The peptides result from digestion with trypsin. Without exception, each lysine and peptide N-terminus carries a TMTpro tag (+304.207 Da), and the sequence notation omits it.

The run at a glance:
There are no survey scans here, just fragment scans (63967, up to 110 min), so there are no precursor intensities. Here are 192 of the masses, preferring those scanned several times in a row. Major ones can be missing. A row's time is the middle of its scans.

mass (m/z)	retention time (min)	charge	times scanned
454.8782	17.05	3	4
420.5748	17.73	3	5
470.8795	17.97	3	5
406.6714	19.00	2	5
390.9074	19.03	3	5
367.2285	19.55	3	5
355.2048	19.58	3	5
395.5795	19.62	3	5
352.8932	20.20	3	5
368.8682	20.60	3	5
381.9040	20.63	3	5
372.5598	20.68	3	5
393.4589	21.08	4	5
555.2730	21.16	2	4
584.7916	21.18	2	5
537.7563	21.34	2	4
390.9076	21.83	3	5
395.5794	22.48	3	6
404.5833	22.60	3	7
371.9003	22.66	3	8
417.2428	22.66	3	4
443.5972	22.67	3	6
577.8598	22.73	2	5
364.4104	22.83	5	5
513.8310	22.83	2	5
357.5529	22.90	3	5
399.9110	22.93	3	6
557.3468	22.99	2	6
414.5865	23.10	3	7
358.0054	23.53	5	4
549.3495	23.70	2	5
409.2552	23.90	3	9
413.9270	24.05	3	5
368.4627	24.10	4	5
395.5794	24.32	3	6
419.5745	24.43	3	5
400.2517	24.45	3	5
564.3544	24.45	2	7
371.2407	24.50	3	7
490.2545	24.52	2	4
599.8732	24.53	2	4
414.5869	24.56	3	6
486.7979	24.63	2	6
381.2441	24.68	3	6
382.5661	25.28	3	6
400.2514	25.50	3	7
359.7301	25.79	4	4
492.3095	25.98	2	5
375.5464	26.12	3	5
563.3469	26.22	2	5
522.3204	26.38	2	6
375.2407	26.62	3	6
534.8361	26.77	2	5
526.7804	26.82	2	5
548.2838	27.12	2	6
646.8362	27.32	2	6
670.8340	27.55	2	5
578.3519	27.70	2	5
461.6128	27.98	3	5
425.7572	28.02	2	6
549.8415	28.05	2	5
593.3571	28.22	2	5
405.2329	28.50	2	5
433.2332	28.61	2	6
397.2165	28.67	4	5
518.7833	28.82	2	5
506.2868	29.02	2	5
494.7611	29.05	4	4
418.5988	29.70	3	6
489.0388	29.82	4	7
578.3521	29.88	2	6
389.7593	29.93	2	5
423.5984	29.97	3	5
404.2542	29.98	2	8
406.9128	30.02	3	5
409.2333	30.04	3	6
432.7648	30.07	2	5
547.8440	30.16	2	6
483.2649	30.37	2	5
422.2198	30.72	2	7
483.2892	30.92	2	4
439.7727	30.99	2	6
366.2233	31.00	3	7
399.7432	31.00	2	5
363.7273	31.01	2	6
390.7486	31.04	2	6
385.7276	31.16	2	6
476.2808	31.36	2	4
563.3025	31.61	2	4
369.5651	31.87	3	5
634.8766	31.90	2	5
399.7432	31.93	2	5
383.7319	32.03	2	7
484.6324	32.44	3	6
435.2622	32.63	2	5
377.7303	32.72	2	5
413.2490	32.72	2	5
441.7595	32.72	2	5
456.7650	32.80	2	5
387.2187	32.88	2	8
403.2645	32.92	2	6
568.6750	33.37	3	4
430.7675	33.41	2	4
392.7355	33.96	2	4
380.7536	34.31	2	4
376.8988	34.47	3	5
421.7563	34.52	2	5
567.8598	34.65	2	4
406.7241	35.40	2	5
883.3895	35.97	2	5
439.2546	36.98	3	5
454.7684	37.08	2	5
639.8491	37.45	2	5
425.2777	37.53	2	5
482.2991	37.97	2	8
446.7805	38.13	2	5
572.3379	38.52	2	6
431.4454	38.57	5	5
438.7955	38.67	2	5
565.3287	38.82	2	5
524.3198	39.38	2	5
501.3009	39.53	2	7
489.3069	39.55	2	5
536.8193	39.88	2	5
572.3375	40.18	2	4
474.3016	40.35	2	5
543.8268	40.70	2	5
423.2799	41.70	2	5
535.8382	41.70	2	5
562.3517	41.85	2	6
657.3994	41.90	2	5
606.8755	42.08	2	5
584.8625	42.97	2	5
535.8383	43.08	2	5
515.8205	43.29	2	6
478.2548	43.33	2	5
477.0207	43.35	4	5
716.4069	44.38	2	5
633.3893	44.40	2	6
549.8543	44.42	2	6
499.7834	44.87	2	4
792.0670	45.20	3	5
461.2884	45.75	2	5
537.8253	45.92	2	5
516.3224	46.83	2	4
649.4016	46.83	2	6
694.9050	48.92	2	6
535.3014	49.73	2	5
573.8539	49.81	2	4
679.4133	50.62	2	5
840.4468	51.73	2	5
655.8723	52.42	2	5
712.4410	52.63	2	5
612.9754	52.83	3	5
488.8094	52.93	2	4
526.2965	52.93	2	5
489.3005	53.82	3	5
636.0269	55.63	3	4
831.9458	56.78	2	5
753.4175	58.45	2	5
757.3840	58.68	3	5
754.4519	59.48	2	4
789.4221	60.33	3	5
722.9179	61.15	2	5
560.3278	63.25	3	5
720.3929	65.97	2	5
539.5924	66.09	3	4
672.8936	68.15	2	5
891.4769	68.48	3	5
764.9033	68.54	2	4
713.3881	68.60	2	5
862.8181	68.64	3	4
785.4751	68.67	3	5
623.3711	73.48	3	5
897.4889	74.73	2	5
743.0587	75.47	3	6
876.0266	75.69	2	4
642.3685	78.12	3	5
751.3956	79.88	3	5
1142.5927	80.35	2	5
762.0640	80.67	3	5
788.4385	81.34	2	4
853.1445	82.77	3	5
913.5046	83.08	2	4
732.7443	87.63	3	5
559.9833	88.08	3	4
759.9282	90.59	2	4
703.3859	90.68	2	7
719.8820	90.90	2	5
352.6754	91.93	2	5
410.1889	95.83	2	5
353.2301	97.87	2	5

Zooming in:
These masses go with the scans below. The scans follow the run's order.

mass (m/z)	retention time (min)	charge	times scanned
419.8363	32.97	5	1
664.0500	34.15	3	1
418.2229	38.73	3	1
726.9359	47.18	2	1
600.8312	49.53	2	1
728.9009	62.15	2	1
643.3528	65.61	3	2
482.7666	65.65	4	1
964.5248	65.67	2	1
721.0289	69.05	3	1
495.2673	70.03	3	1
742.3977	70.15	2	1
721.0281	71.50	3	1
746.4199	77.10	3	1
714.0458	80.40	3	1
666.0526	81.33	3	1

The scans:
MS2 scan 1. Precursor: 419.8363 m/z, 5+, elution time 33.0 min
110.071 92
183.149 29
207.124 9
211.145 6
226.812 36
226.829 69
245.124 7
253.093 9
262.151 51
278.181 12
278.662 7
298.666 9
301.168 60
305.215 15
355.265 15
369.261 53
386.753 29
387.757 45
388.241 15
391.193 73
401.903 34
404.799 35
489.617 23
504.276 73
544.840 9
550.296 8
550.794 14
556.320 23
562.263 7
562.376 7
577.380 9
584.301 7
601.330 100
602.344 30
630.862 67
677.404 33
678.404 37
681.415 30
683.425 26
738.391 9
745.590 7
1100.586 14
Proposed peptides:
#1 KVHDDGPHPIESR	65%
#2 KVHDDGPHPLESR	35%
I/L variants: identical fragment masses.
Peak assignments (best match): 110.07 = H immonium, 183.15 = PI-CO internal, 211.15 = PI internal, 245.12 = y2-NH3, 253.09 = HD internal, 262.15 = y2, 301.17 = y5++, 305.22 = cleaved tag, 369.26 = b1++, 391.19 = y3, 401.90 = b5+++, 504.28 = y4, 544.84 = b4++, 584.30 = y5-NH3, 601.33 = y5, 630.86 = b6++, 738.39 = y6

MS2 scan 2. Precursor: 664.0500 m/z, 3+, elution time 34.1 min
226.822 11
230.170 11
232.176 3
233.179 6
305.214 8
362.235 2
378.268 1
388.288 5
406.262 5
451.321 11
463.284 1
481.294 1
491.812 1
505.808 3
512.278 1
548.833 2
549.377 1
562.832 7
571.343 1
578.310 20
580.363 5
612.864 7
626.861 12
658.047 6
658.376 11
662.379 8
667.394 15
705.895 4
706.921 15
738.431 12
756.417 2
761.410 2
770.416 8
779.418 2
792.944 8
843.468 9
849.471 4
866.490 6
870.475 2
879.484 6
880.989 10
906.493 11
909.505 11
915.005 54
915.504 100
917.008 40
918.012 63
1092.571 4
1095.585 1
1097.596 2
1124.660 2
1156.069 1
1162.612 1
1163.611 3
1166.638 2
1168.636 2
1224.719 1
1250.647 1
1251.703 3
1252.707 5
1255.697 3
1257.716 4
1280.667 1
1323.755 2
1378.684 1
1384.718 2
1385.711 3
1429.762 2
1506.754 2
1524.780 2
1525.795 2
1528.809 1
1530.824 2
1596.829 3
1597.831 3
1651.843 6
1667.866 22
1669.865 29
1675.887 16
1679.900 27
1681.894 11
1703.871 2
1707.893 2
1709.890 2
Proposed peptides:
#1 TGDKNQASEK	99%
Peak assignments: 305.21 = cleaved tag, 378.27 = a1, 406.26 = b1, 451.32 = y1, 463.28 = b2, 505.81 = b4++, 562.83 = b5++, 578.31 = b3, 580.36 = y2, 626.86 = b6++, 658.05 = prec-H2O+++, 658.38 = prec-NH3+++, 662.38 = b7++, 667.39 = y3, 705.90 = b8++, 706.92 = y7++, 738.43 = y4, 761.41 = b9-H2O++, 770.42 = b9++, 792.94 = y9++, 849.47 = y5-NH3, 866.49 = y5, 1124.66 = b5, 1224.72 = a6, 1252.71 = b6, 1323.76 = b7

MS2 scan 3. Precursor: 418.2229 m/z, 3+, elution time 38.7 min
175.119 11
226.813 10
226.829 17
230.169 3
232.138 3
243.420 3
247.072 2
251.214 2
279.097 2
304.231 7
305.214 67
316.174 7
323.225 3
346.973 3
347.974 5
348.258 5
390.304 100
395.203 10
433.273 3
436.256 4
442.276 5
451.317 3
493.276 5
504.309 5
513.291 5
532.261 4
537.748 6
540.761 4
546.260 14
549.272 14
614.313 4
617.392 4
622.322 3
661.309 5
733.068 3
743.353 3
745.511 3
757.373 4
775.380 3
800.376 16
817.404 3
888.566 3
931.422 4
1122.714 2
Proposed peptides:
#1 MGENWRR	90%
Peak assignments: 175.12 = y1, 305.21 = cleaved tag, 316.17 = y4++, 436.26 = b1, 493.28 = b2, 614.31 = y4-NH3, 622.32 = b3, 743.35 = y5-NH3, 800.38 = y6-NH3, 817.40 = y6

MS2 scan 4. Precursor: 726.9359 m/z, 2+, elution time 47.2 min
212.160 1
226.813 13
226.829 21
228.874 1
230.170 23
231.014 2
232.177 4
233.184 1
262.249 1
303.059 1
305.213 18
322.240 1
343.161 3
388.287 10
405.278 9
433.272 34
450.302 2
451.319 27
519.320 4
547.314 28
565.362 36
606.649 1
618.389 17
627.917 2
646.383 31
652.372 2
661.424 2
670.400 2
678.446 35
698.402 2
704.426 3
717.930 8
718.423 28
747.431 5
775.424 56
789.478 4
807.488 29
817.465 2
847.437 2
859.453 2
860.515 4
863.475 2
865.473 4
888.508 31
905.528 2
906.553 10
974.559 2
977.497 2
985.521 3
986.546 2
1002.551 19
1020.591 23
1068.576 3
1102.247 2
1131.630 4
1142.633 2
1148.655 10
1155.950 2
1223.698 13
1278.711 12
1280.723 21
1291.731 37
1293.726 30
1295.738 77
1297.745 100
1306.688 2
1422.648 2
Proposed peptides:
#1 QNVELNK	99%
Peak assignments: 305.21 = cleaved tag, 343.16 = NVE internal, 405.28 = a1, 433.27 = b1, 451.32 = y1, 519.32 = a2, 547.31 = b2, 565.36 = y2, 618.39 = a3, 646.38 = b3, 661.42 = y3-NH3, 678.45 = y3, 717.93 = prec-H2O++, 718.42 = prec-NH3++, 747.43 = a4, 775.42 = b4, 789.48 = y4-H2O, 807.49 = y4, 860.52 = a5, 888.51 = b5, 906.55 = y5, 974.56 = a6, 985.52 = b6-NH3, 1002.55 = b6, 1020.59 = y6

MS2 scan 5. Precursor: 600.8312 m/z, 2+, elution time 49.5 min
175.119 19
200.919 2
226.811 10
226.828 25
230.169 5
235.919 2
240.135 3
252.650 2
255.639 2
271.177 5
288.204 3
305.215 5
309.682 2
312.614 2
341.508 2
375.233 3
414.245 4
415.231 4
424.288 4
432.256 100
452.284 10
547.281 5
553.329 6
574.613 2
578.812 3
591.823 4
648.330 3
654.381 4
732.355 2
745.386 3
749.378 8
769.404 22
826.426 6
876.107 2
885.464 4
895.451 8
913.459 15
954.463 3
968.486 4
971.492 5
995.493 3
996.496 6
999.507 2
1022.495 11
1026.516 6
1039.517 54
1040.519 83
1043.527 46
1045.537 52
Proposed peptides:
#1 FTTDGSIR	99%
Peak assignments: 175.12 = y1, 271.18 = y2-NH3, 288.20 = y2, 305.22 = cleaved tag, 375.23 = y3, 414.25 = y4-H2O, 415.23 = y4-NH3, 424.29 = a1, 432.26 = y4, 452.28 = b1, 547.28 = y5, 553.33 = b2, 591.82 = prec-H2O++, 648.33 = y6, 654.38 = b3, 732.36 = y7-NH3, 749.38 = y7, 769.40 = b4, 826.43 = b5, 885.46 = a6, 895.45 = b6-H2O, 913.46 = b6

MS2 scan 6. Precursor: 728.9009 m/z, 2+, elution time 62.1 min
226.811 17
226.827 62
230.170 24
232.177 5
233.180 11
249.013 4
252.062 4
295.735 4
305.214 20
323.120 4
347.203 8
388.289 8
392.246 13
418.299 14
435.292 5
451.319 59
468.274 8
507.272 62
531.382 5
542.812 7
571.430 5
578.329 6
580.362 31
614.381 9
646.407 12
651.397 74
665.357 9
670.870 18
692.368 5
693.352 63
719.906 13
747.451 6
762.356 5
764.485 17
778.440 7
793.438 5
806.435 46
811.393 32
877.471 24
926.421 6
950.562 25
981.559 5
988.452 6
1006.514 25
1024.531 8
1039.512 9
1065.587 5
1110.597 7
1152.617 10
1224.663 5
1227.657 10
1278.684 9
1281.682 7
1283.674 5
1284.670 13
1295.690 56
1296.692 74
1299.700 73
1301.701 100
Proposed peptides:
#1 IIDTYAEATR	90%
Peak assignments: 305.21 = cleaved tag, 347.20 = y3, 418.30 = b1, 531.38 = b2, 646.41 = b3, 719.91 = prec-H2O++, 747.45 = b4, 811.39 = y7, 926.42 = y8, 981.56 = b6, 1039.51 = y9, 1110.60 = b7
Another precursor seems to contribute: SDWIAEK/2 at m/z 728.92, with 451.32 = y1, 507.27 = b2, 580.36 = y2, 651.40 = y3, 693.35 = b3, 764.49 = y4, 806.44 = b4, 877.47 = b5, 950.56 = y5, 1006.51 = b6, 1065.59 = y6

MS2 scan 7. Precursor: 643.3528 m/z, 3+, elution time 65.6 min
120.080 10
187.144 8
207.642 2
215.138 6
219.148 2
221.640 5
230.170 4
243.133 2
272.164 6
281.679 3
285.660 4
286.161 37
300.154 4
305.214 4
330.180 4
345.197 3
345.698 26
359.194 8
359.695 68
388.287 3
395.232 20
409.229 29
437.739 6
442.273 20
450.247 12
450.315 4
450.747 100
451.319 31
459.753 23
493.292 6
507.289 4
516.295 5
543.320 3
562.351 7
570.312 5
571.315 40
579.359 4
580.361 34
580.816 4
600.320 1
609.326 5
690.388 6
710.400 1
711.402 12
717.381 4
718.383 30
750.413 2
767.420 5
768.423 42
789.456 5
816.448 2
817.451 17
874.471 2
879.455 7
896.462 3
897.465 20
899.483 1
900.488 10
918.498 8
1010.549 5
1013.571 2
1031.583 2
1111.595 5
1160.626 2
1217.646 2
Proposed peptides:
#1 HEFVTLEGMEK	99%
Peak assignments: 120.08 = F immonium, 187.14 = TL-CO internal, 215.14 = TL internal, 221.64 = b1++, 243.13 = LE internal, 281.68 = y2-H2O++, 286.16 = b2++, 300.15 = LEG internal, 305.21 = cleaved tag, 359.70 = b3++, 409.23 = b4++, 442.27 = b1, 450.75 = b5-H2O++, 451.32 = y1, 459.75 = b5++, 507.29 = b6-H2O++, 516.30 = b6++, 543.32 = a2, 562.35 = y2-H2O, 571.32 = b2, 580.36 = y2, 580.82 = b7++, 600.32 = b8-H2O++, 609.33 = b8++, 690.39 = a3, 711.40 = y3, 718.38 = b3, 750.41 = y4-H2O, 768.42 = y4, 789.46 = a4, 817.45 = b4, 879.46 = y5-H2O, 897.47 = y5, 900.49 = b5-H2O, 918.50 = b5, 1010.55 = y6, 1013.57 = b6-H2O, 1031.58 = b6, 1111.60 = y7, 1160.63 = b7, 1217.65 = b8

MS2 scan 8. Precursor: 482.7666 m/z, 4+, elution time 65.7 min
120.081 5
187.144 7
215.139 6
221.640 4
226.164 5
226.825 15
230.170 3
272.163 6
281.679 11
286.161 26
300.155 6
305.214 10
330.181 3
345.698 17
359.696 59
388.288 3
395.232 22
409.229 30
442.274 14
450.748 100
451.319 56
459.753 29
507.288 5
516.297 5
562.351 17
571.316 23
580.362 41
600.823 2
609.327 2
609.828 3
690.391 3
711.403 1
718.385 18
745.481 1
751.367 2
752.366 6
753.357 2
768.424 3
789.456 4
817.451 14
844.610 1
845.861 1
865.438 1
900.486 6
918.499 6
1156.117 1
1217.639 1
Same neutral mass as scan 7, at another charge and at about the same time. The peaks in common include that scan's b5++, b6++, b8, b8++, y1, y2, y3 and y4.
Proposed peptides:
#1 HEFVTLEGMEK	99%
Peak assignments: 120.08 = F immonium, 187.14 = TL-CO internal, 215.14 = TL internal, 221.64 = b1++, 226.16 = y1++, 281.68 = y2-H2O++, 286.16 = b2++, 300.16 = LEG internal, 305.21 = cleaved tag, 359.70 = b3++, 409.23 = b4++, 442.27 = b1, 450.75 = b5-H2O++, 451.32 = y1, 459.75 = b5++, 507.29 = b6-H2O++, 516.30 = b6++, 562.35 = y2-H2O, 571.32 = b2, 580.36 = y2, 609.33 = b8++, 690.39 = a3, 711.40 = y3, 718.39 = b3, 768.42 = y4, 789.46 = a4, 817.45 = b4, 900.49 = b5-H2O, 918.50 = b5, 1217.64 = b8

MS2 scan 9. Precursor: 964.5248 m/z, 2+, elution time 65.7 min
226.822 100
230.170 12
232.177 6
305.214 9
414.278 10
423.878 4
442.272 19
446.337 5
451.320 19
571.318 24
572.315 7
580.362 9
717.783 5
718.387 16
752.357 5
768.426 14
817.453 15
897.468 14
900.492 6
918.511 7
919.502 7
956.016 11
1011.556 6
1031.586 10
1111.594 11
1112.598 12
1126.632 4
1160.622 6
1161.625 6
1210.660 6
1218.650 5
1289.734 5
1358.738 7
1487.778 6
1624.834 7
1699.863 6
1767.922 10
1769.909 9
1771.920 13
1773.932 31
Same neutral mass as scan 7, in a different charge state and at about the same time. Recurring here: scan 7's b5, b6, b7, y1, y2, y4, y5 and y7.
Proposed peptides:
#1 HEFVTLEGMEK	99%
Peak assignments: 305.21 = cleaved tag, 414.28 = a1, 442.27 = b1, 451.32 = y1, 571.32 = b2, 580.36 = y2, 718.39 = b3, 768.43 = y4, 817.45 = b4, 897.47 = y5, 900.49 = b5-H2O, 918.51 = b5, 956.02 = prec-NH3++, 1031.59 = b6, 1111.59 = y7, 1112.60 = y7 isotope, 1160.62 = b7, 1161.63 = b7 isotope, 1210.66 = y8

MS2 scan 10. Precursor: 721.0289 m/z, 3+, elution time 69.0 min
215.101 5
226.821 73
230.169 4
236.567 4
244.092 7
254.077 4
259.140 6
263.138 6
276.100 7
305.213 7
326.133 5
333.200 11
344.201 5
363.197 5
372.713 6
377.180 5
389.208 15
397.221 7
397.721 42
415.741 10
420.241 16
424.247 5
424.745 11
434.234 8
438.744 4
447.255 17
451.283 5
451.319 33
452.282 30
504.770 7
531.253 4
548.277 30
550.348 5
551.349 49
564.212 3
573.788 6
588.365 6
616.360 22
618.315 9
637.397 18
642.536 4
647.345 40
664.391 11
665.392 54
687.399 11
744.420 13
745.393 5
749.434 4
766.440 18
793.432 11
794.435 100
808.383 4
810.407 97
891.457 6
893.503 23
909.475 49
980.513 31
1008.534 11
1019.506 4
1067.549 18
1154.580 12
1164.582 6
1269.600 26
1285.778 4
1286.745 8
Proposed peptides:
#1 DPVAGM(+15.99)QMNMEWK	80%
#2 DPVAGMQMNM(+15.99)EWK	5%
Positional isomers that this scan does not fully resolve.
Peak assignments (best match): 305.21 = cleaved tag, 420.24 = b1, 451.32 = y1, 588.37 = a3, 616.36 = b3, 637.40 = y2, 687.40 = b4, 744.42 = b5, 766.44 = y3, 891.46 = b6, 1019.51 = b7
Another precursor seems to contribute: FVNEVDSSAVYVNASTR/3 at m/z 721.37, with 363.20 = y3, 434.23 = y4, 548.28 = y5, 551.35 = b2, 647.35 = y6, 665.39 = b3, 794.44 = b4, 810.41 = y7, 893.50 = b5, 909.48 = y8, 980.51 = y9, 1008.53 = b6, 1067.55 = y10, 1154.58 = y11, 1269.60 = y12

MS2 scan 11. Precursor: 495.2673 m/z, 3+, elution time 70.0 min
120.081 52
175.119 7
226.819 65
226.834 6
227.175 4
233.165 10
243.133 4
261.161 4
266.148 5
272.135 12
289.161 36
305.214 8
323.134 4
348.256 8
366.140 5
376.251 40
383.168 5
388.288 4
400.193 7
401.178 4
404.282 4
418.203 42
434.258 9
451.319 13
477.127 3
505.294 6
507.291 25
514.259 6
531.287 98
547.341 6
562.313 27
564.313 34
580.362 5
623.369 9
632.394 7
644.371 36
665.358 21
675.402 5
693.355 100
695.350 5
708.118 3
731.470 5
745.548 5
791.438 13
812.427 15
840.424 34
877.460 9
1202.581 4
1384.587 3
Proposed peptides:
#1 AMGEFIIENR	99%
Peak assignments: 120.08 = F immonium, 175.12 = y1, 227.18 = II internal, 233.17 = FI-CO internal, 243.13 = IE internal, 261.16 = FI internal, 266.15 = y4++, 272.14 = y2-NH3, 289.16 = y2, 305.21 = cleaved tag, 348.26 = a1, 376.25 = b1, 400.19 = y3-H2O, 401.18 = y3-NH3, 418.20 = y3, 507.29 = b2, 514.26 = y4-NH3, 531.29 = y4, 564.31 = b3, 644.37 = y5, 665.36 = a4, 693.36 = b4, 791.44 = y6, 812.43 = a5, 840.42 = b5

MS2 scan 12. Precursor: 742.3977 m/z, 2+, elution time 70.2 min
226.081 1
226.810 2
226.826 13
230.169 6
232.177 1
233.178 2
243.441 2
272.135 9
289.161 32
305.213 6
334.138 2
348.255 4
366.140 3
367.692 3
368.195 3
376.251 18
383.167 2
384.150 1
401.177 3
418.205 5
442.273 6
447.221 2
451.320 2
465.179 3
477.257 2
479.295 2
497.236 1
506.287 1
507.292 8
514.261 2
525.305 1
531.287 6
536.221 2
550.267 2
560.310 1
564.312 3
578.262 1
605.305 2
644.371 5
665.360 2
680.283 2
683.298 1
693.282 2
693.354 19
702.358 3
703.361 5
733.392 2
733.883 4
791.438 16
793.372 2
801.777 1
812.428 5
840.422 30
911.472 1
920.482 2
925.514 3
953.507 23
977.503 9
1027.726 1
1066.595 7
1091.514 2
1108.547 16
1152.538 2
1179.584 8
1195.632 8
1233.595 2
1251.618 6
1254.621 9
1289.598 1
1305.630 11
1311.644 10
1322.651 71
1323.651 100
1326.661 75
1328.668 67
Same neutral mass as scan 11, in a different charge state and at about the same time. The peaks in common include that scan's b3, b4, b5, y2, y3, y4, y5 and y6.
Proposed peptides:
#1 AMGEFIIENR	99%
Peak assignments: 272.14 = y2-NH3, 289.16 = y2, 305.21 = cleaved tag, 334.14 = GEF internal, 348.26 = a1, 376.25 = b1, 401.18 = y3-NH3, 418.21 = y3, 447.22 = GEFI internal, 465.18 = MGEF internal, 479.30 = a2, 507.29 = b2, 514.26 = y4-NH3, 531.29 = y4, 564.31 = b3, 644.37 = y5, 665.36 = a4, 693.35 = b4, 733.39 = prec-H2O++, 733.88 = prec-NH3++, 791.44 = y6, 812.43 = a5, 840.42 = b5, 920.48 = y7, 925.51 = a6, 953.51 = b6, 977.50 = y8, 1066.60 = b7, 1091.51 = y9-NH3, 1108.55 = y9, 1195.63 = b8

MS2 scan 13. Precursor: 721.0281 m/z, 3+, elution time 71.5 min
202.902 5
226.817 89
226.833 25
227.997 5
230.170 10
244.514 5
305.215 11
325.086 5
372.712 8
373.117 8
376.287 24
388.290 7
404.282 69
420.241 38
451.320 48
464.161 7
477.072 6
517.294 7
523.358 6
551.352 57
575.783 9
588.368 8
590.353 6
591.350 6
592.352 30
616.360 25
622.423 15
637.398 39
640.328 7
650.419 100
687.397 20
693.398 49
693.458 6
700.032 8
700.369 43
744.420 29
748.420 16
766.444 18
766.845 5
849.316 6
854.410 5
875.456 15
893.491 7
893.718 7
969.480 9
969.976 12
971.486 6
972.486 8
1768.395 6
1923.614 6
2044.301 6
Proposed peptides:
#1 DPVAGMQM(+15.99)NMEWK	85%
#2 DPVAGMQMNM(+15.99)EWK	10%
Positional isomers that this scan does not fully resolve.
Peak assignments (best match): 305.22 = cleaved tag, 420.24 = b1, 451.32 = y1, 464.16 = GMQM(+15.99) internal, 517.29 = b2, 588.37 = a3, 616.36 = b3, 637.40 = y2, 687.40 = b4, 744.42 = b5, 766.44 = y3, 875.46 = b6

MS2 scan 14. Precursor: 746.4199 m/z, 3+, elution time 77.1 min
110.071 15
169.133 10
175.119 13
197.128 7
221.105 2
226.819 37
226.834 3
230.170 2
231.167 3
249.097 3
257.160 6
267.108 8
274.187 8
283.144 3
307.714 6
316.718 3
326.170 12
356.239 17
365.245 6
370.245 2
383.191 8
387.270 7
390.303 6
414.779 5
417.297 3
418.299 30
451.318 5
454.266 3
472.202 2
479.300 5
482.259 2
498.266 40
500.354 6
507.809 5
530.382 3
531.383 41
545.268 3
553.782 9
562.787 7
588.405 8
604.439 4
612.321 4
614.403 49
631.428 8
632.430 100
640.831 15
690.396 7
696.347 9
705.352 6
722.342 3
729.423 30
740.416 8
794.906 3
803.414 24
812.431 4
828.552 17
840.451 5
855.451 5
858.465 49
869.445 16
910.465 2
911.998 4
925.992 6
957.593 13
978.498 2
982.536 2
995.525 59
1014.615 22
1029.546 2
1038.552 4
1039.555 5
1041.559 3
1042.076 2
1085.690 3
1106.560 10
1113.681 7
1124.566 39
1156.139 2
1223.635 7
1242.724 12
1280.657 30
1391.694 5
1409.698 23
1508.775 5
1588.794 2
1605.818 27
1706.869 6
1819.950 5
Proposed peptides:
#1 LLTPVEGVEHEDNLIVR	99%
Peak assignments: 110.07 = H immonium, 169.13 = PV-CO internal, 175.12 = y1, 197.13 = PV internal, 249.10 = EH-H2O internal, 257.16 = y2-NH3, 267.11 = EH internal, 274.19 = y2, 326.17 = PVE internal, 370.25 = y3-NH3, 383.19 = PVEG internal, 387.27 = y3, 390.30 = a1, 418.30 = b1, 472.20 = EDNL internal, 482.26 = PVEGV internal, 498.27 = y8++, 500.35 = y4, 531.38 = b2, 553.78 = y9-H2O++, 562.79 = y9++, 604.44 = a3, 612.32 = y10++, 614.40 = y5, 632.43 = b3, 640.83 = y11++, 690.40 = b10++, 696.35 = y12-H2O++, 705.35 = y12++, 729.42 = y6, 740.42 = prec-H2O+++, 794.91 = y14-NH3++, 803.41 = y14++, 812.43 = b12++, 828.55 = b5, 840.45 = y7-H2O, 858.47 = y7, 869.45 = b13++, 925.99 = b14++, 957.59 = b6, 978.50 = y8-NH3, 982.54 = b15++, 995.53 = y8, 1014.62 = b7, 1085.69 = a8, 1106.56 = y9-H2O, 1113.68 = b8, 1124.57 = y9, 1223.64 = y10, 1242.72 = b9, 1280.66 = y11, 1391.69 = y12-H2O, 1409.70 = y12, 1508.78 = y13, 1588.79 = y14-NH3, 1605.82 = y14, 1706.87 = y15, 1819.95 = y16

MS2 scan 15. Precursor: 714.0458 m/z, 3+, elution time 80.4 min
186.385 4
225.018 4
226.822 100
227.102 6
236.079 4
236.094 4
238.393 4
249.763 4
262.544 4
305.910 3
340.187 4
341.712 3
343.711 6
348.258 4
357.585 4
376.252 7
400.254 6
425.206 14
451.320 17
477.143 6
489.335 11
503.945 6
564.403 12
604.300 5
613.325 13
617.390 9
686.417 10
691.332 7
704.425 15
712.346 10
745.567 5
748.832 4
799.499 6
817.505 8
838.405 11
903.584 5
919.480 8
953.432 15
Proposed peptides:
#1 ALQSLQELDFSSDQVR	99%
Peak assignments: 348.26 = a1, 376.25 = b1, 489.34 = b2, 604.30 = y5, 617.39 = b3, 686.42 = b4-H2O, 691.33 = y6, 704.43 = b4, 799.50 = b5-H2O, 817.51 = b5, 838.41 = y7, 953.43 = y8

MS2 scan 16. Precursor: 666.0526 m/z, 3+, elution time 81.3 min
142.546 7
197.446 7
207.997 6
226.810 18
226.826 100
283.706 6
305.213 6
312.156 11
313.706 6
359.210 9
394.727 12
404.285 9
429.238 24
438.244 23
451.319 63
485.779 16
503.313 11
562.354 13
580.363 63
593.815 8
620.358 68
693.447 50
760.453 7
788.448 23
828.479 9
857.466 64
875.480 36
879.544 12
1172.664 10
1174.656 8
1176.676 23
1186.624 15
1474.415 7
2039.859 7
Proposed peptides:
#1 VTDPASIESVLEK	99%
Peak assignments: 305.21 = cleaved tag, 404.29 = b1, 429.24 = IESV internal, 451.32 = y1, 562.35 = y2-H2O, 580.36 = y2, 620.36 = b3, 693.45 = y3, 760.45 = a5, 788.45 = b5, 857.47 = b6-H2O, 875.48 = b6, 879.54 = y5, 1186.62 = b9-H2O

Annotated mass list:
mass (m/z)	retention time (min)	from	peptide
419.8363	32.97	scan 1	KVHDDGPHPIESR (I or L uncertain)
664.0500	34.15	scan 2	TGDKNQASEK
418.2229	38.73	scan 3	MGENWRR
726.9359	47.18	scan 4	QNVELNK
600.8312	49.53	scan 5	FTTDGSIR
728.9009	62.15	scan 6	IIDTYAEATR
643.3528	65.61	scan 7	HEFVTLEGMEK
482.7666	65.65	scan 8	HEFVTLEGMEK
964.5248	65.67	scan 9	HEFVTLEGMEK
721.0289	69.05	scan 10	DPVAGM(+15.99)QMNMEWK (site uncertain)
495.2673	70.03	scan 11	AMGEFIIENR
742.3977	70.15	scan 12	AMGEFIIENR
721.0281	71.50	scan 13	DPVAGMQM(+15.99)NMEWK (site uncertain)
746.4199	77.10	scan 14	LLTPVEGVEHEDNLIVR
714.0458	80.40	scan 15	ALQSLQELDFSSDQVR
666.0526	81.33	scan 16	VTDPASIESVLEK